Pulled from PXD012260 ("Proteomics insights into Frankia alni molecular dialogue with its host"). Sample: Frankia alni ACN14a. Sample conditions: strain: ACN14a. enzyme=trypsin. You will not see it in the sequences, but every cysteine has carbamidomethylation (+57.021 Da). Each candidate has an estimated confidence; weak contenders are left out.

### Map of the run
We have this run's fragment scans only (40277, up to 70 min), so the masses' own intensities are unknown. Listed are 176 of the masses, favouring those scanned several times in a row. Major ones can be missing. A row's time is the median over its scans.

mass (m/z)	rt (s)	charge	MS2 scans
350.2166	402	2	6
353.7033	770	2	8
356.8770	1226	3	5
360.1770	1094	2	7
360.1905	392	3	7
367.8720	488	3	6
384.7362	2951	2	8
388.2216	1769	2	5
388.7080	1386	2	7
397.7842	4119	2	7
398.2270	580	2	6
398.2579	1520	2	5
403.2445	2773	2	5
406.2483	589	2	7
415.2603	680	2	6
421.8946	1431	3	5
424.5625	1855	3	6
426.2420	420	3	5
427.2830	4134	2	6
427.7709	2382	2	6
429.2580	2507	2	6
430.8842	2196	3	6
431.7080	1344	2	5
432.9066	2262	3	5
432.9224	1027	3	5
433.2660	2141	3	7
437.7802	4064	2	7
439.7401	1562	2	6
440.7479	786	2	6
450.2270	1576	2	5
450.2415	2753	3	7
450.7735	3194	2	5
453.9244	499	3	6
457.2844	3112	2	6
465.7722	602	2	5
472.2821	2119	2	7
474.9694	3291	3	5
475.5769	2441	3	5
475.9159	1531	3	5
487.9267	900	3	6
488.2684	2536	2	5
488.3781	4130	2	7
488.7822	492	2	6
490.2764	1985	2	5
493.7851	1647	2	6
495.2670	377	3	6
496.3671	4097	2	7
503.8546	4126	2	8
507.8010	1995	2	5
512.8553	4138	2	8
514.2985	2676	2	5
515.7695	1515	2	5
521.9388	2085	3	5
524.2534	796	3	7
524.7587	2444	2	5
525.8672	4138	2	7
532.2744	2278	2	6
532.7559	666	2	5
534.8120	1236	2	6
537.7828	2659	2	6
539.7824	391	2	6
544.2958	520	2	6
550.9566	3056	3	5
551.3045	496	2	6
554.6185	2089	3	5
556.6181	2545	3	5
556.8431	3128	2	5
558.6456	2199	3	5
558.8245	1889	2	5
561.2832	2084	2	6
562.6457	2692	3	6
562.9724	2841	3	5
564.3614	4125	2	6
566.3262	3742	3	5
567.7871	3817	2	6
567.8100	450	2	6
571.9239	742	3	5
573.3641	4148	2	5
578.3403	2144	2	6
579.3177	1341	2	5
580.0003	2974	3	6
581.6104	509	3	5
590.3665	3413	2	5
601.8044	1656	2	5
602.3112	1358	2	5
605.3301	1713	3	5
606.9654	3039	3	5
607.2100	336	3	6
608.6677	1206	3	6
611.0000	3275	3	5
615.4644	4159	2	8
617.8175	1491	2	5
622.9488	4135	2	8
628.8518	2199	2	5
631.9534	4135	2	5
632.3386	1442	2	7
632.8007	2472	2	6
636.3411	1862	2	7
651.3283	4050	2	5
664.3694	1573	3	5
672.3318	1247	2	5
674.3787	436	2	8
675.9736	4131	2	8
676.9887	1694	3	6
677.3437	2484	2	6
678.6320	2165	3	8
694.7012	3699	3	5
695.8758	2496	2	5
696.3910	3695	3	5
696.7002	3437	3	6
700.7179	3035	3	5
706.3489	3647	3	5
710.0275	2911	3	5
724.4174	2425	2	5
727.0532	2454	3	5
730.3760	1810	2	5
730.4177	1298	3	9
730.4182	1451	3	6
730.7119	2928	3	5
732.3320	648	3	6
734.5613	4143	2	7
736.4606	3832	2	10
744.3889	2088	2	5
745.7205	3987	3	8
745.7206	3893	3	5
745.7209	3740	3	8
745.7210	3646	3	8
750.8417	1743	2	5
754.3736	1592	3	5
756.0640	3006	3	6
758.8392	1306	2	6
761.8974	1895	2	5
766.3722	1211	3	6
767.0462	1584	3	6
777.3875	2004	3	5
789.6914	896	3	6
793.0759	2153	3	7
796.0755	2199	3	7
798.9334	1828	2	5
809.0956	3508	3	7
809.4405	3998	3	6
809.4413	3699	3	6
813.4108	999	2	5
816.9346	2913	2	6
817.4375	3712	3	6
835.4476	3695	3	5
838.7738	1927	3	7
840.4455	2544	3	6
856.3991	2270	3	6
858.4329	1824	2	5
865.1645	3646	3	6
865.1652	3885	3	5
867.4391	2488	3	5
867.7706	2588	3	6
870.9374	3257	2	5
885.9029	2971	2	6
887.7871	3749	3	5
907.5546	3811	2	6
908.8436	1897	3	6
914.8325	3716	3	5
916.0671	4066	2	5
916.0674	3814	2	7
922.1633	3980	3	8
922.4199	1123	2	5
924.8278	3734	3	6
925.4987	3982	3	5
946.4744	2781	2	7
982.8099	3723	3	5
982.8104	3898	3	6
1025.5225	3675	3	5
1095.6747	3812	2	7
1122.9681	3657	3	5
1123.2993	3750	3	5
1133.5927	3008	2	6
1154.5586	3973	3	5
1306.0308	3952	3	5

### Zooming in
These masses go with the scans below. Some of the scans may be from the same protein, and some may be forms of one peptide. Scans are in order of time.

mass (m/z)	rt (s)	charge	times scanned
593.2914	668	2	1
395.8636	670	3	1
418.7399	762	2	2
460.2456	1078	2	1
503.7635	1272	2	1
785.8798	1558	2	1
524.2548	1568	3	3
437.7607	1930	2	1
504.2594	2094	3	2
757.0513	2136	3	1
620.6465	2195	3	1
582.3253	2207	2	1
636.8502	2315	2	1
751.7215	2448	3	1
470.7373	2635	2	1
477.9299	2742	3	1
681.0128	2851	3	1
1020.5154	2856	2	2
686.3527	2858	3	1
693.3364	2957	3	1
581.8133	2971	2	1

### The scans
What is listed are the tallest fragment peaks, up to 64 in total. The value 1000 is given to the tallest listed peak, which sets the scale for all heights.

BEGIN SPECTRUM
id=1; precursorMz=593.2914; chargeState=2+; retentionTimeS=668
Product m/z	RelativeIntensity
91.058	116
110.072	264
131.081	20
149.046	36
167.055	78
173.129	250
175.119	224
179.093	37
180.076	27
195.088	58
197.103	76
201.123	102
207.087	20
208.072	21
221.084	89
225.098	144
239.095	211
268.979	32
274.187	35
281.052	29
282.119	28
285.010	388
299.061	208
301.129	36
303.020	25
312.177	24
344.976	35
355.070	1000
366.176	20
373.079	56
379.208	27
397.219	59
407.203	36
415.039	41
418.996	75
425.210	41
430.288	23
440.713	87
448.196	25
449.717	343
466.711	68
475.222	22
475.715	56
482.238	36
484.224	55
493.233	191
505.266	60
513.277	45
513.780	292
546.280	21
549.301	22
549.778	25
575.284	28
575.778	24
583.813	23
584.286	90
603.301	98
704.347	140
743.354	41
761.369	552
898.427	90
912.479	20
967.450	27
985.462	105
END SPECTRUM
Rank 1: SLSHGTGSFHR (99%)
Source protein: Elongation factor G (FRAAL2131, Q0RNV6)
Peaks accounted for: 110.07 -> immonium H | 173.13 -> a2 | 175.12 -> y1 | 195.09 -> int. HG | 197.10 -> int. SH-CO | 201.12 -> b2 | 207.09 -> int. SH-H2O | 225.10 -> int. SH | 282.12 -> int. SHG | 312.18 -> y2 | 397.22 -> a4 | 407.20 -> b4-H2O | 425.21 -> b4 | 440.71 -> y8-H2O^2 | 449.72 -> y8^2 | 482.24 -> b5 | 484.22 -> y9-H2O^2 | 493.23 -> y9^2 | 546.28 -> y4 | 549.78 -> y10^2 | 584.29 -> precursor-H2O^2 | 603.30 -> y5 | 704.35 -> y6 | 743.35 -> y7-H2O | 761.37 -> y7 | 898.43 -> y8 | 967.45 -> y9-H2O | 985.46 -> y9

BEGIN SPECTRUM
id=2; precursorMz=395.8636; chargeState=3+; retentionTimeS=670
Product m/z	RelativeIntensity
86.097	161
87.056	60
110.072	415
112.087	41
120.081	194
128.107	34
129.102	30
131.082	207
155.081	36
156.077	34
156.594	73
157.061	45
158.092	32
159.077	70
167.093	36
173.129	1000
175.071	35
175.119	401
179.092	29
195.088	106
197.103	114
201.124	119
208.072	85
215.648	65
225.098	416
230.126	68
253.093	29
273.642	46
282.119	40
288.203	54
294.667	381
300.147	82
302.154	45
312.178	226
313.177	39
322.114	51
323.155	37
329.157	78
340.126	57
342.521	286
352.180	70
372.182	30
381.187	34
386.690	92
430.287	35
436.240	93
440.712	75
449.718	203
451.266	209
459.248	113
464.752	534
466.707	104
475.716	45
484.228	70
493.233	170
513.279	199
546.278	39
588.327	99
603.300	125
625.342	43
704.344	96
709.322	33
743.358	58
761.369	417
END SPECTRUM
Same neutral mass as scan 1, at another charge and at about the same time. Recurring here: that scan's y1, y2, y4, y5, y6, y7, y8^2 and y9^2.
Rank 1: SLSHGTGSFHR (99%)
Source protein: Elongation factor G (FRAAL2131, Q0RNV6)
Peaks accounted for: 86.10 -> immonium L/I | 110.07 -> immonium H | 112.09 -> immonium R-NH3 | 120.08 -> immonium F | 131.08 -> int. GT-CO | 156.59 -> y2^2 | 158.09 -> y1-NH3 | 159.08 -> int. GT | 167.09 -> int. HG-CO | 173.13 -> a2 | 175.12 -> y1 | 195.09 -> int. HG | 197.10 -> int. SH-CO | 201.12 -> b2 | 225.10 -> int. SH | 230.13 -> y3^2 | 273.64 -> y4^2 | 282.12 -> int. SHG | 300.15 -> y8^3 | 302.15 -> y5^2 | 312.18 -> y2 | 329.16 -> y9^3 | 372.18 -> y7-H2O^2 | 381.19 -> y7^2 | 440.71 -> y8-H2O^2 | 449.72 -> y8^2 | 459.25 -> y3 | 484.23 -> y9-H2O^2 | 493.23 -> y9^2 | 546.28 -> y4 | 603.30 -> y5 | 704.34 -> y6 | 709.32 -> b8-H2O | 743.36 -> y7-H2O | 761.37 -> y7

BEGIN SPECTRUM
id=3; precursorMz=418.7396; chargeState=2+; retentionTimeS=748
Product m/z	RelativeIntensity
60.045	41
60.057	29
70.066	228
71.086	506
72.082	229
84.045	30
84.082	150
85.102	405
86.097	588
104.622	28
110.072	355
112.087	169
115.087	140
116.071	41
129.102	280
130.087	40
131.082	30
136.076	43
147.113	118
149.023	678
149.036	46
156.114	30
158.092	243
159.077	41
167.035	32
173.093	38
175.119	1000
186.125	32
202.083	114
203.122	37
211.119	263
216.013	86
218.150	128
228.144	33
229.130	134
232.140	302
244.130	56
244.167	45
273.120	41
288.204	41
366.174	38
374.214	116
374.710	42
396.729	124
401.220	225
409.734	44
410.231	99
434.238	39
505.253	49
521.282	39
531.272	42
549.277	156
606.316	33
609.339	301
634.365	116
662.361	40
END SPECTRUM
Rank 1: ARGYTIR (80%)
Source protein: Glycosyl transferase (FRAAL1237, Q0RRC2), if the peptide is right
Peaks accounted for: 86.10 -> immonium L/I | 112.09 -> immonium R-NH3 | 136.08 -> immonium Y | 158.09 -> y1-NH3 | 175.12 -> y1 | 211.12 -> b2-NH3 | 228.14 -> b2 | 288.20 -> y2 | 374.21 -> y6-H2O^2 | 374.71 -> y6-NH3^2 | 409.73 -> precursor-H2O^2 | 410.23 -> precursor-NH3^2 | 521.28 -> a5 | 531.27 -> b5-H2O | 549.28 -> b5 | 609.34 -> y5 | 634.37 -> a6 | 662.36 -> b6

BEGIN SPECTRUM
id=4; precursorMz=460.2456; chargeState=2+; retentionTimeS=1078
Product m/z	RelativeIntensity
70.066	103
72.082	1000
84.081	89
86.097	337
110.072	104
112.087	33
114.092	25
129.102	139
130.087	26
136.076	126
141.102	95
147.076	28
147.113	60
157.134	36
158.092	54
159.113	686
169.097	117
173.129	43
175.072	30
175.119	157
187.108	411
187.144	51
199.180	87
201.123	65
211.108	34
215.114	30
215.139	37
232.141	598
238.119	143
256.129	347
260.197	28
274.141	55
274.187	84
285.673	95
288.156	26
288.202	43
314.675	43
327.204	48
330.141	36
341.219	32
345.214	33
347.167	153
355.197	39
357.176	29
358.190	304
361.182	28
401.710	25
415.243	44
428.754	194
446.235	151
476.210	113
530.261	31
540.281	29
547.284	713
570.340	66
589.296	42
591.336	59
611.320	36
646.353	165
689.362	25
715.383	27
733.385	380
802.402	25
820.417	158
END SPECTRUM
Rank 1: VSSVTVDGR (99%)
Source protein: Glycosyl transferase (FRAAL1237, Q0RRC2)
Peaks accounted for: 72.08 -> immonium V | 112.09 -> immonium R-NH3 | 147.08 -> int. SS-CO | 158.09 -> y1-NH3 | 159.11 -> a2 | 169.10 -> b2-H2O | 173.13 -> int. VT-CO | 175.07 -> int. SS | 175.12 -> y1 | 187.11 -> b2 | 201.12 -> int. VT | 215.11 -> y2-NH3 | 232.14 -> y2 | 256.13 -> b3-H2O | 274.14 -> b3 | 288.16 -> int. SVT | 314.68 -> y6-H2O^2 | 330.14 -> y3-NH3 | 347.17 -> y3 | 355.20 -> b4-H2O | 358.19 -> y7-H2O^2 | 401.71 -> y8-H2O^2 | 446.24 -> y4 | 530.26 -> y5-NH3 | 547.28 -> y5 | 646.35 -> y6 | 733.39 -> y7 | 802.40 -> y8-H2O | 820.42 -> y8

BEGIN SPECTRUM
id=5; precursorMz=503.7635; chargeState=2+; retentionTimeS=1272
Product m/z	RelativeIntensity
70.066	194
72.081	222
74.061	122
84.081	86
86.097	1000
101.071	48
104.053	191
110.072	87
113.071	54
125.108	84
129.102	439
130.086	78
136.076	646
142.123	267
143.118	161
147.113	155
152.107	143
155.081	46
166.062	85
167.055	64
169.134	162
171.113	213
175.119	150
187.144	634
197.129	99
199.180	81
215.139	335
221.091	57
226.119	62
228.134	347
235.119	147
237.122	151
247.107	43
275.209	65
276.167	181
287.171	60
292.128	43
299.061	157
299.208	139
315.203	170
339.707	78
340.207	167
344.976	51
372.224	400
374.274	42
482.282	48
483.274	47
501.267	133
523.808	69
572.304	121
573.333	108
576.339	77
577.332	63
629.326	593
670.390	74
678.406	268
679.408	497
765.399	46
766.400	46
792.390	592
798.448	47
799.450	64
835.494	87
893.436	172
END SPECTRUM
Rank 1: LTYGAEGPAK (99%)
Source protein: Glycosyl transferase (FRAAL1237, Q0RRC2)
Peaks accounted for: 70.07 -> immonium P | 74.06 -> immonium T | 84.08 -> immonium K-NH3 | 86.10 -> immonium L/I | 129.10 -> y1-H2O | 130.09 -> y1-NH3 | 136.08 -> immonium Y | 147.11 -> y1 | 155.08 -> int. GP | 187.14 -> a2 | 197.13 -> b2-H2O | 215.14 -> b2 | 221.09 -> int. YG | 226.12 -> int. GPA | 292.13 -> int. YGA | 315.20 -> y3 | 372.22 -> y4 | 501.27 -> y5 | 572.30 -> y6 | 629.33 -> y7 | 792.39 -> y8 | 893.44 -> y9
Apparently also in the isolation window: LRELTGAGMSDVKK [z=3] - 275.21 -> y2 | 374.27 -> y3 | 576.34 -> y5 | 670.39 -> b6 | 798.45 -> b8

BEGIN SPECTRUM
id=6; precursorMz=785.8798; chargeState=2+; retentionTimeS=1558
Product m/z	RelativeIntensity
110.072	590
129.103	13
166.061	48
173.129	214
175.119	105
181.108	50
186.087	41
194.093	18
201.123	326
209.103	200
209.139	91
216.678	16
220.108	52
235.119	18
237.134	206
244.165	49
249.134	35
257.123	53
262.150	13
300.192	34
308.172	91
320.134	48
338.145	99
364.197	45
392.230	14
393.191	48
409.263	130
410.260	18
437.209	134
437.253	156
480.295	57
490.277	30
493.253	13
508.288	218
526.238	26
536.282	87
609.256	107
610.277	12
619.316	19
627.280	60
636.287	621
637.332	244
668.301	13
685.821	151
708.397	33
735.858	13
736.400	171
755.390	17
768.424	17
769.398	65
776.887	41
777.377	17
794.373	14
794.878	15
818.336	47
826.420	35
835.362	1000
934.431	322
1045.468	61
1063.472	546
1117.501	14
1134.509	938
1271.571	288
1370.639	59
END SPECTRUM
Rank 1: TVVHAEVPESEMSR (99%)
Source protein: Elongation factor G (FRAAL2131, Q0RNV6)
Peaks accounted for: 110.07 -> immonium H | 173.13 -> a2 | 175.12 -> y1 | 181.11 -> int. HA-CO | 201.12 -> b2 | 209.10 -> int. HA | 209.14 -> int. VH-CO | 237.13 -> int. VH | 262.15 -> y2 | 300.19 -> b3 | 308.17 -> int. VHA | 320.13 -> int. HAE-H2O | 338.15 -> int. HAE | 393.19 -> y3 | 437.25 -> b4 | 480.30 -> a5 | 490.28 -> b5-H2O | 508.29 -> b5 | 619.32 -> b6-H2O | 627.28 -> y11-H2O^2 | 636.29 -> y11^2 | 637.33 -> b6 | 685.82 -> y12^2 | 736.40 -> b7 | 818.34 -> y7-NH3 | 835.36 -> y7 | 934.43 -> y8 | 1045.47 -> y9-H2O | 1063.47 -> y9 | 1134.51 -> y10 | 1271.57 -> y11 | 1370.64 -> y12

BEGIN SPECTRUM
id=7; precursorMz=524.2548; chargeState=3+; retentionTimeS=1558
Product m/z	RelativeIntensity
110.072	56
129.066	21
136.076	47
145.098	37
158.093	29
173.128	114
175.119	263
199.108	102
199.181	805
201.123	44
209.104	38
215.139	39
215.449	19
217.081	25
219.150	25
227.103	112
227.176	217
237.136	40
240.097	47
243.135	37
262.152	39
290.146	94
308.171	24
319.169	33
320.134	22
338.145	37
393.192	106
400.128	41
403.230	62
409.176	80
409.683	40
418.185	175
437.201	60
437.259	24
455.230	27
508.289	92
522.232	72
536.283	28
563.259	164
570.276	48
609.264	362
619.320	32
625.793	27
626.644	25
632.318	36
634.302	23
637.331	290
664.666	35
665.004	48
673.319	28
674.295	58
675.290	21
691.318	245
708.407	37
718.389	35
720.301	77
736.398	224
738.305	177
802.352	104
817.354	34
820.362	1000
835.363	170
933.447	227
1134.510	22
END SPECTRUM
Same neutral mass as scan 6, in a different charge state and at about the same time. Recurring here: scan 6's b5, b6, b7, y1, y2, y3, y7 and y10.
Rank 1: TVVHAEVPESEMSR (99%)
Source protein: Elongation factor G (FRAAL2131, Q0RNV6)
Peaks accounted for: 110.07 -> immonium H | 158.09 -> y1-NH3 | 173.13 -> a2 | 175.12 -> y1 | 201.12 -> b2 | 262.15 -> y2 | 308.17 -> int. VHA | 319.17 -> b6^2 | 320.13 -> int. HAE-H2O | 338.15 -> int. HAE | 393.19 -> y3 | 409.18 -> y7-H2O^2 | 418.19 -> y7^2 | 508.29 -> b5 | 522.23 -> y4 | 609.26 -> y5 | 619.32 -> b6-H2O | 637.33 -> b6 | 708.41 -> a7 | 718.39 -> b7-H2O | 720.30 -> y6-H2O | 736.40 -> b7 | 738.31 -> y6 | 817.35 -> y7-H2O | 835.36 -> y7 | 1134.51 -> y10

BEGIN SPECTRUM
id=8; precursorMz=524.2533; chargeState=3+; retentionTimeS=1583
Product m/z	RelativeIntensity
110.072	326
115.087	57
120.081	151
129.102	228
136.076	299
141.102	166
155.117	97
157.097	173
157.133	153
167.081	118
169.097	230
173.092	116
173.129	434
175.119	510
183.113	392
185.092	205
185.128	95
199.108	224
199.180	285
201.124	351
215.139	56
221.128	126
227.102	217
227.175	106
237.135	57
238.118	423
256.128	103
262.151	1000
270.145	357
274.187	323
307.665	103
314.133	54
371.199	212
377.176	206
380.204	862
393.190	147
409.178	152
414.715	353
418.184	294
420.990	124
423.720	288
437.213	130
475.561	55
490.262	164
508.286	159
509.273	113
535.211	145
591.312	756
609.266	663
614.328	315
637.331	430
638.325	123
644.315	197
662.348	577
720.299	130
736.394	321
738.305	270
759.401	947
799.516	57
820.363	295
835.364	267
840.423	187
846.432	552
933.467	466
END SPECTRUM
Same precursor as scan 7 and at about the same time. Shared peaks include scan 7's b7, y1, y2, y3, y5, y6, y7 and y7^2.
Rank 1: TVVHAEVPESEMSR (90%)
Source protein: Elongation factor G (FRAAL2131, Q0RNV6)
Peaks accounted for: 110.07 -> immonium H | 173.13 -> a2 | 175.12 -> y1 | 183.11 -> b2-H2O | 201.12 -> b2 | 262.15 -> y2 | 314.13 -> int. PES | 393.19 -> y3 | 409.18 -> y7-H2O^2 | 418.18 -> y7^2 | 437.21 -> int. VHAE | 508.29 -> b5 | 609.27 -> y5 | 637.33 -> b6 | 720.30 -> y6-H2O | 736.39 -> b7 | 738.31 -> y6 | 835.36 -> y7

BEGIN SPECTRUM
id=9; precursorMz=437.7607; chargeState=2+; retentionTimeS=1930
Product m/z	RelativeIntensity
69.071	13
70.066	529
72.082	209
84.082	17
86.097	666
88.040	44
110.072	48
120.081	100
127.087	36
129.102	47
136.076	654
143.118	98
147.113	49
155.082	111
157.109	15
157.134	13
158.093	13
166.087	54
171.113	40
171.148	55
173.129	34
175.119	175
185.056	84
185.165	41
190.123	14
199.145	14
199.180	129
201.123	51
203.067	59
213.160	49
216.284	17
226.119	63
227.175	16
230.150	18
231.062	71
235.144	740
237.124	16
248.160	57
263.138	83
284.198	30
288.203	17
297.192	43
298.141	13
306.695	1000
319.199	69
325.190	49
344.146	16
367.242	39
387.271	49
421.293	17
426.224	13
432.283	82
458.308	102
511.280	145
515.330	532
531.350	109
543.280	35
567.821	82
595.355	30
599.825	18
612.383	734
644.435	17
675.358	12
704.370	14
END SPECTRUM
Rank 1: YVPGAVLR (99%)
Source protein: Glycosyl transferase (FRAAL1237, Q0RRC2)
Peaks accounted for: 70.07 -> immonium P | 72.08 -> immonium V | 86.10 -> immonium L/I | 127.09 -> int. PG-CO | 136.08 -> immonium Y | 143.12 -> int. AV-CO | 155.08 -> int. PG | 157.11 -> y1-H2O | 158.09 -> y1-NH3 | 171.11 -> int. AV | 175.12 -> y1 | 185.17 -> int. VL-CO | 213.16 -> int. VL | 226.12 -> int. PGA | 235.14 -> a2 | 263.14 -> b2 | 284.20 -> int. AVL | 288.20 -> y2 | 306.70 -> y6^2 | 325.19 -> int. VPGA | 387.27 -> y3 | 458.31 -> y4 | 515.33 -> y5 | 595.36 -> y6-NH3 | 612.38 -> y6

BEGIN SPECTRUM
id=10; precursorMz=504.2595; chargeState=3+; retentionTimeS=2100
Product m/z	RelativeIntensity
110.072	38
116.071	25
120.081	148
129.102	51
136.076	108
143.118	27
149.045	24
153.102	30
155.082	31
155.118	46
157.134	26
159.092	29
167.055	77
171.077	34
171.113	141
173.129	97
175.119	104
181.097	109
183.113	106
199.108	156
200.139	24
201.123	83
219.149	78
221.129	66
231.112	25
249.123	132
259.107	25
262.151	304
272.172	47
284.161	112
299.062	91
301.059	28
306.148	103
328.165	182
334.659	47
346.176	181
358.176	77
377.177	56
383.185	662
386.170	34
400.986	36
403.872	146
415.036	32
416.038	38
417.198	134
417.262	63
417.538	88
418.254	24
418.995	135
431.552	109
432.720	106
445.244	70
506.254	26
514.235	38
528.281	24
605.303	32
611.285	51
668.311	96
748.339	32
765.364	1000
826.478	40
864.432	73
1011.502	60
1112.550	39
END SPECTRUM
Rank 1: LSTPTFVPGPHDSR (99%)
Source protein: Glycosyl transferase (FRAAL1237, Q0RRC2)
Peaks accounted for: 110.07 -> immonium H | 120.08 -> immonium F | 155.08 -> int. PG | 171.11 -> int. TP-CO | 173.13 -> a2 | 175.12 -> y1 | 181.10 -> int. TP-H2O | 183.11 -> b2-H2O | 199.11 -> int. TP | 201.12 -> b2 | 221.13 -> int. TF-CO | 231.11 -> int. TF-H2O | 249.12 -> int. TF | 262.15 -> y2 | 284.16 -> b3-H2O | 306.15 -> y5^2 | 328.17 -> int. PTF-H2O | 334.66 -> y6^2 | 346.18 -> int. PTF | 377.18 -> y3 | 383.19 -> y7^2 | 403.87 -> y11^3 | 432.72 -> y8^2 | 445.24 -> int. PTFV | 506.25 -> y9^2 | 514.24 -> y4 | 605.30 -> y11^2 | 611.29 -> y5 | 668.31 -> y6 | 748.34 -> y7-NH3 | 765.36 -> y7 | 864.43 -> y8 | 1011.50 -> y9 | 1112.55 -> y10

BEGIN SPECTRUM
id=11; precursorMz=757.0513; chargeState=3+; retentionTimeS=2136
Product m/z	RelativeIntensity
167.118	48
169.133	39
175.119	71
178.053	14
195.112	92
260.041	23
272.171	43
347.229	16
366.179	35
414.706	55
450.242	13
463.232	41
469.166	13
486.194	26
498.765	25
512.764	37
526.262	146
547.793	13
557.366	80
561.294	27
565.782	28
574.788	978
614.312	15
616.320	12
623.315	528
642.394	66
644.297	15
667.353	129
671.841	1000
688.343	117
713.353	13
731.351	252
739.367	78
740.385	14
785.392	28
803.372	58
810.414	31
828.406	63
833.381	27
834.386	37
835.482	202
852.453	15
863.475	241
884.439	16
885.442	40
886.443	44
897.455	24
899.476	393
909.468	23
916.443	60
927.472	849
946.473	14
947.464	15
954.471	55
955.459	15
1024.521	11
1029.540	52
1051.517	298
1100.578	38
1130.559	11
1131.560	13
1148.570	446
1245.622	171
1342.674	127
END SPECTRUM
Rank 1: GRVVGM(+15.99)DPVPPPPGSASSFAATR (99%)
Source protein: Elongation factor G (FRAAL2131, Q0RNV6)
Peaks accounted for: 167.12 -> int. PP-CO | 175.12 -> y1 | 195.11 -> int. PP | 366.18 -> b7^2 | 414.71 -> b8^2 | 512.76 -> b10^2 | 526.26 -> y11^2 | 561.29 -> b11^2 | 565.78 -> y12-H2O^2 | 574.79 -> y12^2 | 614.31 -> y13-H2O^2 | 616.32 -> b6 | 623.32 -> y13^2 | 667.35 -> b7-CH4SO | 671.84 -> y14^2 | 731.35 -> b7 | 739.37 -> y7 | 810.41 -> y8 | 828.41 -> b8 | 863.48 -> b9-CH4SO | 899.48 -> a9 | 909.47 -> b9-H2O | 927.47 -> b9 | 954.47 -> y10 | 1024.52 -> b10 | 1051.52 -> y11 | 1130.56 -> y12-H2O | 1131.56 -> y12-H2O+i | 1148.57 -> y12 | 1245.62 -> y13 | 1342.67 -> y14

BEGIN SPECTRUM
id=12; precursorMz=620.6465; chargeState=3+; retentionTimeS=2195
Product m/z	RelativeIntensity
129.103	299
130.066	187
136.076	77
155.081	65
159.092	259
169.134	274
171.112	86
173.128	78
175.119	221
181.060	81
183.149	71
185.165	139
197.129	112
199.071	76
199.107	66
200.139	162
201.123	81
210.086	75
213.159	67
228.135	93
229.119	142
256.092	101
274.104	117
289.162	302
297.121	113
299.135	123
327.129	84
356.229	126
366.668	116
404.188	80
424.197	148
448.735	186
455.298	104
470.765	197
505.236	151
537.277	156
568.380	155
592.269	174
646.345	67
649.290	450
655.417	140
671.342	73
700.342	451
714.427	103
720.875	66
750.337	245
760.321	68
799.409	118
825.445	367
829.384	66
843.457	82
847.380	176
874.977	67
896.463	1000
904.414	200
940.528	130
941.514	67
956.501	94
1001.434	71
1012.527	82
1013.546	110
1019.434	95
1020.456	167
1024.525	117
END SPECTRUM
Rank 1: KQVVLSWDGPTGSTDGGR (99%)
Source protein: Glycosyl transferase (FRAAL1237, Q0RRC2)
Peaks accounted for: 159.09 -> immonium W | 175.12 -> y1 | 256.09 -> int. TDG-H2O | 274.10 -> int. TDG | 289.16 -> y3 | 356.23 -> b3 | 366.67 -> y8-H2O^2 | 404.19 -> y4 | 424.20 -> y9^2 | 455.30 -> b4 | 505.24 -> y5 | 568.38 -> b5 | 592.27 -> y6 | 649.29 -> y7 | 655.42 -> b6 | 750.34 -> y8 | 829.38 -> y9-H2O | 847.38 -> y9 | 904.41 -> y10 | 1001.43 -> y11-H2O | 1013.55 -> b9 | 1019.43 -> y11

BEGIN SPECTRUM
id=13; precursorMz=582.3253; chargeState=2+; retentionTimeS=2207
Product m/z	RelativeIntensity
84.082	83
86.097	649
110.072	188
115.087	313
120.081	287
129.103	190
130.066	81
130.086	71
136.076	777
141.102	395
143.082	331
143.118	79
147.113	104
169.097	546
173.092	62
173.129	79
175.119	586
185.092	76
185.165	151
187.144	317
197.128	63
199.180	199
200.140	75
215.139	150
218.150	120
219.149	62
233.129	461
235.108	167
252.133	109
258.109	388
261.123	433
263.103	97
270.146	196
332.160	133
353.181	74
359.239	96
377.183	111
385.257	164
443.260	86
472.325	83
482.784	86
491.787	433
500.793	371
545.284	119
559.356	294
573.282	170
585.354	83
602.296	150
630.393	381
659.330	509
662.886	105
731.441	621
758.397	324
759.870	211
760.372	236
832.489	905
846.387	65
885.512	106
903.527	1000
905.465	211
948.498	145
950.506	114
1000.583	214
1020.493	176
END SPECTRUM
Rank 1: YPATTASIALR (99%)
Source protein: Glycosyl transferase (FRAAL1237, Q0RRC2)
Peaks accounted for: 86.10 -> immonium L/I | 136.08 -> immonium Y | 141.10 -> int. PA-CO | 169.10 -> int. PA | 173.09 -> int. AT | 175.12 -> y1 | 233.13 -> a2 | 252.13 -> int. PAT-H2O | 261.12 -> b2 | 270.15 -> int. PAT | 332.16 -> b3 | 359.24 -> y3 | 443.26 -> y9-H2O^2 | 472.33 -> y4 | 491.79 -> y10-H2O^2 | 500.79 -> y10^2 | 559.36 -> y5 | 630.39 -> y6 | 731.44 -> y7 | 832.49 -> y8 | 885.51 -> y9-H2O | 903.53 -> y9 | 1000.58 -> y10
Apparently also in the isolation window: AADFVNCPLR [z=2] - 143.08 -> b2 | 258.11 -> b3 | 385.26 -> y3 | 545.28 -> y4 | 659.33 -> y5 | 758.40 -> y6 | 905.47 -> y7 | 1020.49 -> y8

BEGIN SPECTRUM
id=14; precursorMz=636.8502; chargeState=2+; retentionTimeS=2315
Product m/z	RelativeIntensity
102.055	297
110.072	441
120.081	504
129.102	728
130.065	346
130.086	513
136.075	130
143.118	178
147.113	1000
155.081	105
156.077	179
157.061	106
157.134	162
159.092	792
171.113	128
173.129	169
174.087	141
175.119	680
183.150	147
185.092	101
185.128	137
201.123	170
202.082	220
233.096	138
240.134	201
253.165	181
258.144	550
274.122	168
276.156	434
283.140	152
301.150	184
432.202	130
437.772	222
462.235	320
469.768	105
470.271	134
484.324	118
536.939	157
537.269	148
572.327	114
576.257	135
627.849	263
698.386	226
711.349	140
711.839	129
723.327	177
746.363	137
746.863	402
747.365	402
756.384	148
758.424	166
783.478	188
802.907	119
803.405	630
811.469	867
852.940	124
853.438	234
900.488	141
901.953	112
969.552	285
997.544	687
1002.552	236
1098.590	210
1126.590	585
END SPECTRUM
Rank 1: EALREVLWEK (99%)
Source protein: Glycosyl transferase (FRAAL1237, Q0RRC2)
Peaks accounted for: 102.06 -> a1 | 129.10 -> y1-H2O | 130.09 -> y1-NH3 | 147.11 -> y1 | 159.09 -> immonium W | 258.14 -> y2-H2O | 276.16 -> y2 | 462.24 -> y3 | 470.27 -> b4 | 572.33 -> y9^2 | 627.85 -> precursor-H2O^2 | 698.39 -> b6 | 783.48 -> a7 | 811.47 -> b7 | 969.55 -> a8 | 997.54 -> b8 | 1098.59 -> a9 | 1126.59 -> b9

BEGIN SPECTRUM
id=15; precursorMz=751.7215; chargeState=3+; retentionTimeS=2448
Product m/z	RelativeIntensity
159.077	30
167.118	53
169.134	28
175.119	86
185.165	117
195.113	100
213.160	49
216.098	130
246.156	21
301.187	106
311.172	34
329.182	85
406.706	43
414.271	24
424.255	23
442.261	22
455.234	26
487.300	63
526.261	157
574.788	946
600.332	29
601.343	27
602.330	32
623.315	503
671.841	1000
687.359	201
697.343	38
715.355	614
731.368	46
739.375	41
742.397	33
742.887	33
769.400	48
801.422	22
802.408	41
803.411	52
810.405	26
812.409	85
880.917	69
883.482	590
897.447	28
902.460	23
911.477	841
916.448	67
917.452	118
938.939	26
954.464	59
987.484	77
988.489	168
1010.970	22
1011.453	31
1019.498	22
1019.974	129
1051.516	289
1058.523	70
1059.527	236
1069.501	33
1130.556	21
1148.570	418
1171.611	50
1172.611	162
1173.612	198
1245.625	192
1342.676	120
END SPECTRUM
Relative to scan 11, the neutral mass is about 15.99 Da lighter. The peaks in common include scan 11's y11, y11^2, y12, y12^2, y13, y13^2, y14 and y14^2. Shifted by that mass, divided by the ion's charge: scan 11's b6 to 600.33, b7 to 715.36, b8 to 812.41, b8^2 to 406.71, b9 to 911.48.
Rank 1: GRVVGMDPVPPPPGSASSFAATR (99%)
Source protein: Elongation factor G (FRAAL2131, Q0RNV6)
Peaks accounted for: 159.08 -> int. SA | 167.12 -> int. PP-CO | 175.12 -> y1 | 195.11 -> int. PP | 216.10 -> int. GSA | 406.71 -> b8^2 | 526.26 -> y11^2 | 574.79 -> y12^2 | 600.33 -> b6 | 623.32 -> y13^2 | 671.84 -> y14^2 | 687.36 -> a7 | 697.34 -> b7-H2O | 715.36 -> b7 | 739.38 -> y7 | 810.41 -> y8 | 812.41 -> b8 | 883.48 -> a9 | 897.45 -> y9 | 911.48 -> b9 | 954.46 -> y10 | 1051.52 -> y11 | 1130.56 -> y12-H2O | 1148.57 -> y12 | 1245.63 -> y13 | 1342.68 -> y14

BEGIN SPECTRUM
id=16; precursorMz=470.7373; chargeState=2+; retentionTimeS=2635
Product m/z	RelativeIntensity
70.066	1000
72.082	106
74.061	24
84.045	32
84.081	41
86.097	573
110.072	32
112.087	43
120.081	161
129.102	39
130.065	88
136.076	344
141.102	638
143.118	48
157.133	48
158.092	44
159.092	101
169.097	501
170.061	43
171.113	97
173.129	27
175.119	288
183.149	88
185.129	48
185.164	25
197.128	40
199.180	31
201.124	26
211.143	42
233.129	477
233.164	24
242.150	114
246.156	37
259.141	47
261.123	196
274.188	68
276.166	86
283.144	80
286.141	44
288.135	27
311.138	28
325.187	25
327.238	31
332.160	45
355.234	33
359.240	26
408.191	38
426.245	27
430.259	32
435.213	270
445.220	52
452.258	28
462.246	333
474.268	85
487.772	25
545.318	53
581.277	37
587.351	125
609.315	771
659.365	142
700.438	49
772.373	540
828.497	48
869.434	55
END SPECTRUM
Rank 1: APYFWTR (99%)
Source protein: Glycosyl transferase (FRAAL1237, Q0RRC2)
Peaks accounted for: 70.07 -> immonium P | 74.06 -> immonium T | 112.09 -> immonium R-NH3 | 120.08 -> immonium F | 136.08 -> immonium Y | 141.10 -> a2 | 158.09 -> y1-NH3 | 159.09 -> immonium W | 169.10 -> b2 | 175.12 -> y1 | 233.13 -> int. PY-CO | 259.14 -> y2-NH3 | 261.12 -> int. PY | 276.17 -> y2 | 283.14 -> int. YF-CO | 288.14 -> int. WT | 311.14 -> int. YF | 332.16 -> b3 | 408.19 -> int. PYF | 445.22 -> y3-NH3 | 462.25 -> y3 | 609.32 -> y4 | 772.37 -> y5 | 869.43 -> y6
Apparently also in the isolation window: LGALLAEVR [z=2] - 171.11 -> b2 | 242.15 -> b3 | 274.19 -> y2 | 355.23 -> b4 | 474.27 -> y4 | 587.35 -> y5 | 700.44 -> y6 | 828.50 -> y8

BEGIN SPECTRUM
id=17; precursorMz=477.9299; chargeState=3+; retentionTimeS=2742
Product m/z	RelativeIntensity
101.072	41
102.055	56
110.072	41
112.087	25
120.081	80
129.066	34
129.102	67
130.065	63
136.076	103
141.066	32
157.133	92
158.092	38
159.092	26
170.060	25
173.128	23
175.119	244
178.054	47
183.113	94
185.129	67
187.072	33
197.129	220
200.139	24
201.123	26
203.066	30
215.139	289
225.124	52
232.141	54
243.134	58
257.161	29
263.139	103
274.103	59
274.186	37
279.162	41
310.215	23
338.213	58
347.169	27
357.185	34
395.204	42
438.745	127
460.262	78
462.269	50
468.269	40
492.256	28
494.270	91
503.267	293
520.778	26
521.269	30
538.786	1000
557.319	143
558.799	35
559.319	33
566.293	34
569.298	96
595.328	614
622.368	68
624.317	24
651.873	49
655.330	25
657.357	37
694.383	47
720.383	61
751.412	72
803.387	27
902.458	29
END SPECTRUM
Rank 1: ELLAERYPWVR (99%)
Source protein: Glycosyl transferase (FRAAL1237, Q0RRC2)
Peaks accounted for: 102.06 -> a1 | 112.09 -> immonium R-NH3 | 136.08 -> immonium Y | 157.13 -> int. LA-CO | 158.09 -> y1-NH3 | 159.09 -> immonium W | 175.12 -> y1 | 185.13 -> int. LA | 215.14 -> a2 | 225.12 -> b2-H2O | 243.13 -> b2 | 257.16 -> y2-NH3 | 274.19 -> y2 | 279.16 -> y4^2 | 357.19 -> int. AER | 438.75 -> y6^2 | 460.26 -> y3 | 503.27 -> y7^2 | 538.79 -> y8^2 | 557.32 -> y4 | 595.33 -> y9^2 | 651.87 -> y10^2 | 694.38 -> b6-H2O | 720.38 -> y5

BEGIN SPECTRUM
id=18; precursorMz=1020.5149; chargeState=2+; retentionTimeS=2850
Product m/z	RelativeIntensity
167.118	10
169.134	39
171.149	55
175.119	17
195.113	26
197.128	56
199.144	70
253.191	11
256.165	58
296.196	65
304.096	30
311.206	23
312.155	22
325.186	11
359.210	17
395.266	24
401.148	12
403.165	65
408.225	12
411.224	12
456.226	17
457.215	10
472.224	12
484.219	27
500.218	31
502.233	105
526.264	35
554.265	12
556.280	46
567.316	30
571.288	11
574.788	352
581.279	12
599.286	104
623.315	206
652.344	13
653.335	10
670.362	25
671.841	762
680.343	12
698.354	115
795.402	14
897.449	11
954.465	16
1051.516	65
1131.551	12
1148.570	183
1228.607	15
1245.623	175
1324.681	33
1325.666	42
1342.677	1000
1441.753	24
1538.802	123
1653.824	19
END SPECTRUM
Relative to scan 15, this peptide measures about 213.13 Da lighter. The peaks in common include scan 15's y11, y11^2, y12, y12^2, y13, y13^2, y14 and y14^2. Moved by the same mass: that scan's b7 to 502.23 (b5 here), b8 to 599.29 (b6 here), b9 to 698.35 (b7 here).
Rank 1: VVGMDPVPPPPGSASSFAATR (99%)
Source protein: Elongation factor G (FRAAL2131, Q0RNV6)
Peaks accounted for: 167.12 -> int. PP-CO | 169.13 -> int. PV-CO | 171.15 -> a2 | 175.12 -> y1 | 195.11 -> int. PP | 197.13 -> int. PV | 199.14 -> b2 | 256.17 -> b3 | 304.10 -> int. GMD | 312.16 -> int. DPV | 401.15 -> int. GMDP | 403.17 -> int. VGMD | 484.22 -> b5-H2O | 502.23 -> b5 | 526.26 -> y11^2 | 571.29 -> a6 | 574.79 -> y12^2 | 581.28 -> b6-H2O | 599.29 -> b6 | 623.32 -> y13^2 | 652.34 -> y6 | 670.36 -> a7 | 671.84 -> y14^2 | 680.34 -> b7-H2O | 698.35 -> b7 | 795.40 -> b8 | 897.45 -> y9 | 954.47 -> y10 | 1051.52 -> y11 | 1131.55 -> y12-NH3 | 1148.57 -> y12 | 1228.61 -> y13-NH3 | 1245.62 -> y13 | 1342.68 -> y14 | 1441.75 -> y15 | 1538.80 -> y16 | 1653.82 -> y17

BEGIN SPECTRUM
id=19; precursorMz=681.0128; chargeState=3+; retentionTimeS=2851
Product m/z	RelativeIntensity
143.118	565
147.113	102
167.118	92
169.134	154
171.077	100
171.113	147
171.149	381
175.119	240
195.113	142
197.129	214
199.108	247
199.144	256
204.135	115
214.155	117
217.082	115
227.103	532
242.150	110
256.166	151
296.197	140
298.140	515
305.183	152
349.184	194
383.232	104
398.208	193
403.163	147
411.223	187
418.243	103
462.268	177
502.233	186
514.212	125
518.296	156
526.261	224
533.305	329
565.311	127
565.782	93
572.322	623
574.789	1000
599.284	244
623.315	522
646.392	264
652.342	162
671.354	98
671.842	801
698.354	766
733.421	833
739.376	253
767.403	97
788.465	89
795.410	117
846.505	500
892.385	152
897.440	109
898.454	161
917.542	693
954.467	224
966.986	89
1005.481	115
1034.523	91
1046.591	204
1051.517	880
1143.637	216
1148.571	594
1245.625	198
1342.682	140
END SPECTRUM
Rank 1: VVGMDPVPPPPGSASSFAATR with an M+1 precursor (99%)
Source protein: Elongation factor G (FRAAL2131, Q0RNV6)
Peaks accounted for: 167.12 -> int. PP-CO | 169.13 -> int. PV-CO | 171.15 -> a2 | 175.12 -> y1 | 195.11 -> int. PP | 197.13 -> int. PV | 199.14 -> b2 | 256.17 -> b3 | 403.16 -> int. VGMD | 418.24 -> y4 | 502.23 -> b5 | 526.26 -> y11^2 | 565.31 -> y5 | 565.78 -> y12-H2O^2 | 574.79 -> y12^2 | 599.28 -> b6 | 623.32 -> y13^2 | 652.34 -> y6 | 671.84 -> y14^2 | 698.35 -> b7 | 739.38 -> y7 | 795.41 -> b8 | 897.44 -> y9 | 954.47 -> y10 | 1051.52 -> y11 | 1148.57 -> y12 | 1245.63 -> y13 | 1342.68 -> y14

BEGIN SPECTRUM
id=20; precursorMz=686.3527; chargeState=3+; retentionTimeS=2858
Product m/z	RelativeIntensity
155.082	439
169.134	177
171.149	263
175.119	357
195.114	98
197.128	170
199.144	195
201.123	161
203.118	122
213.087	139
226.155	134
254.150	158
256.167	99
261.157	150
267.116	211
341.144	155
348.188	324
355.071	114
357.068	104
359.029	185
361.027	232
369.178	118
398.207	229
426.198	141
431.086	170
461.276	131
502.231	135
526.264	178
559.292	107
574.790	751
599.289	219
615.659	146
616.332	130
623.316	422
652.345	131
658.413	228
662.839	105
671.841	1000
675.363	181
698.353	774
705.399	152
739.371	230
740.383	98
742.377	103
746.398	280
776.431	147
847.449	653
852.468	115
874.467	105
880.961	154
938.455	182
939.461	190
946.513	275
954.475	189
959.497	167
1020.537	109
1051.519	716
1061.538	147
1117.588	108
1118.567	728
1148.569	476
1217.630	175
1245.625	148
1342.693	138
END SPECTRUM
Rank 1: VVGM(+15.99)DPVPPPPGSASSFAATR with an M+1 precursor (75%); VVGMDP(+15.99)VPPPPGSASSFAATR with an M+1 precursor (10%)
The fragments leave the site open.
Source protein: Elongation factor G (FRAAL2131, Q0RNV6)
Peaks accounted for, assuming the first: 171.15 -> a2 | 175.12 -> y1 | 199.14 -> b2 | 256.17 -> b3 | 526.26 -> y11^2 | 574.79 -> y12^2 | 623.32 -> y13^2 | 652.35 -> y6 | 662.84 -> y14-H2O^2 | 671.84 -> y14^2 | 739.37 -> y7 | 954.48 -> y10 | 1051.52 -> y11 | 1148.57 -> y12 | 1245.63 -> y13 | 1342.69 -> y14

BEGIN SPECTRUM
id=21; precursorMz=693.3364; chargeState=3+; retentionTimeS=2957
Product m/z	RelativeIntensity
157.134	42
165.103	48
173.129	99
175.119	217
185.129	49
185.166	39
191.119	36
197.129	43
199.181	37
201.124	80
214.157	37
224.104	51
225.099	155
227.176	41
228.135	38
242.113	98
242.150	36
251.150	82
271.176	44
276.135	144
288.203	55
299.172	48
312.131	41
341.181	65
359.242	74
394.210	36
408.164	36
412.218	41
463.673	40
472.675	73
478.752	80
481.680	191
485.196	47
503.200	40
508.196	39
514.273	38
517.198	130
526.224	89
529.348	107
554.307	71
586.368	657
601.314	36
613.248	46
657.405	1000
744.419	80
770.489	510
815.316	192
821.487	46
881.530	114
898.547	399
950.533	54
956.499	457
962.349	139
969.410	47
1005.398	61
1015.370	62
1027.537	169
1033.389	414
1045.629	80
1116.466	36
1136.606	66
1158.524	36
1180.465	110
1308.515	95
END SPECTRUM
Rank 1: SHSVDSSDM(+15.99)AFQIAGGLALR (99%)
Source protein: Elongation factor G (FRAAL2131, Q0RNV6)
Peaks accounted for: 157.13 -> int. IA-CO | 175.12 -> y1 | 185.13 -> int. IA | 214.16 -> int. QI-CO | 225.10 -> b2 | 228.14 -> int. GGL | 242.15 -> int. QI | 271.18 -> y2-NH3 | 276.14 -> int. FQ | 288.20 -> y2 | 299.17 -> int. IAGG | 312.13 -> b3 | 359.24 -> y3 | 408.16 -> b8^2 | 472.68 -> b9-H2O^2 | 481.68 -> b9^2 | 508.20 -> b10-H2O^2 | 517.20 -> b10^2 | 526.22 -> b5 | 529.35 -> y5 | 586.37 -> y6 | 657.41 -> y7 | 770.49 -> y8 | 815.32 -> b8 | 881.53 -> y9-NH3 | 898.55 -> y9 | 962.35 -> b9 | 1005.40 -> a10 | 1015.37 -> b10-H2O | 1033.39 -> b10 | 1045.63 -> y10 | 1116.47 -> b11-CH4SO | 1180.47 -> b11 | 1308.52 -> b12

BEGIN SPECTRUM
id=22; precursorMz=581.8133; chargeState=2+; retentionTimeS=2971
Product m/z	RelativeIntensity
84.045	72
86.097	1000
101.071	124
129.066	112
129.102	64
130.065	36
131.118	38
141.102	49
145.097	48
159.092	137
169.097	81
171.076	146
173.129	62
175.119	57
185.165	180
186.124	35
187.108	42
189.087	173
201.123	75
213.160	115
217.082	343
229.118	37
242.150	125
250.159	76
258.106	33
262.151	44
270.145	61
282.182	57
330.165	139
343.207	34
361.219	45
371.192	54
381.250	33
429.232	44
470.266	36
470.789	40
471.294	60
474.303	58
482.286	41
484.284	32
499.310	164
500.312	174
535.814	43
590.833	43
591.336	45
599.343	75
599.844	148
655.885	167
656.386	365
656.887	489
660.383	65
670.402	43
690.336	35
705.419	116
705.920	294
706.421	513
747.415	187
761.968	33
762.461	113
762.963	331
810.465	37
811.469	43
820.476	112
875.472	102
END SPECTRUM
Rank 1: SSLQSWLVSR (98%)
Source protein: Glycosyl transferase (FRAAL1237, Q0RRC2)
Peaks accounted for: 84.05 -> immonium Q-NH3 | 86.10 -> immonium L/I | 101.07 -> immonium Q | 159.09 -> immonium W | 175.12 -> y1 | 262.15 -> y2 | 270.15 -> b3-H2O | 343.21 -> y3-H2O | 361.22 -> y3 | 429.23 -> y7-H2O^2 | 474.30 -> y4 | 660.38 -> y5 | 747.42 -> y6 | 875.47 -> y7

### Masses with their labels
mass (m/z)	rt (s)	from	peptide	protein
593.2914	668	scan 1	SLSHGTGSFHR	Elongation factor G (Q0RNV6)
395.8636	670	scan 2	SLSHGTGSFHR	Elongation factor G (Q0RNV6)
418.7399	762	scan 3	ARGYTIR (uncertain)	Glycosyl transferase (Q0RRC2), if the peptide is right
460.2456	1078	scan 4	VSSVTVDGR	Glycosyl transferase (Q0RRC2)
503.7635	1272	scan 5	LTYGAEGPAK	Glycosyl transferase (Q0RRC2)
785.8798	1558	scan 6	TVVHAEVPESEMSR	Elongation factor G (Q0RNV6)
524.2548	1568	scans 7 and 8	TVVHAEVPESEMSR	Elongation factor G (Q0RNV6)
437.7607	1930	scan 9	YVPGAVLR	Glycosyl transferase (Q0RRC2)
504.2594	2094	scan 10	LSTPTFVPGPHDSR	Glycosyl transferase (Q0RRC2)
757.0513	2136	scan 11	GRVVGM(+15.99)DPVPPPPGSASSFAATR	Elongation factor G (Q0RNV6)
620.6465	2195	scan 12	KQVVLSWDGPTGSTDGGR	Glycosyl transferase (Q0RRC2)
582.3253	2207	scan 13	YPATTASIALR	Glycosyl transferase (Q0RRC2)
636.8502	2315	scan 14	EALREVLWEK	Glycosyl transferase (Q0RRC2)
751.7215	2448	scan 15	GRVVGMDPVPPPPGSASSFAATR	Elongation factor G (Q0RNV6)
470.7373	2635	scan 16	APYFWTR	Glycosyl transferase (Q0RRC2)
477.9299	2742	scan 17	ELLAERYPWVR	Glycosyl transferase (Q0RRC2)
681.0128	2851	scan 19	VVGMDPVPPPPGSASSFAATR with an M+1 precursor	Elongation factor G (Q0RNV6)
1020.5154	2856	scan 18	VVGMDPVPPPPGSASSFAATR	Elongation factor G (Q0RNV6)
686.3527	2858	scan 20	VVGM(+15.99)DPVPPPPGSASSFAATR with an M+1 precursor (site uncertain)	Elongation factor G (Q0RNV6)
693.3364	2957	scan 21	SHSVDSSDM(+15.99)AFQIAGGLALR	Elongation factor G (Q0RNV6)
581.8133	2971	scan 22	SSLQSWLVSR	Glycosyl transferase (Q0RRC2)

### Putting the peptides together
- Scans 1, 2, 6, 7, 8, 11, 15, 18, 19, 20 and 21: 5 peptides of Elongation factor G (FRAAL2131, Q0RNV6). These scans cover residues 609-628, 666-702 and 709-719 of its 737 residues.
- Scans 4, 5, 9, 10, 12, 13, 14, 16, 17 and 22: 10 peptides of Glycosyl transferase (FRAAL1237, Q0RRC2). These scans cover residues 75-85, 158-171, 177-212, 239-256, 361-368, 410-420 and 470-479 of its 479 residues. Scan 3 may belong here too.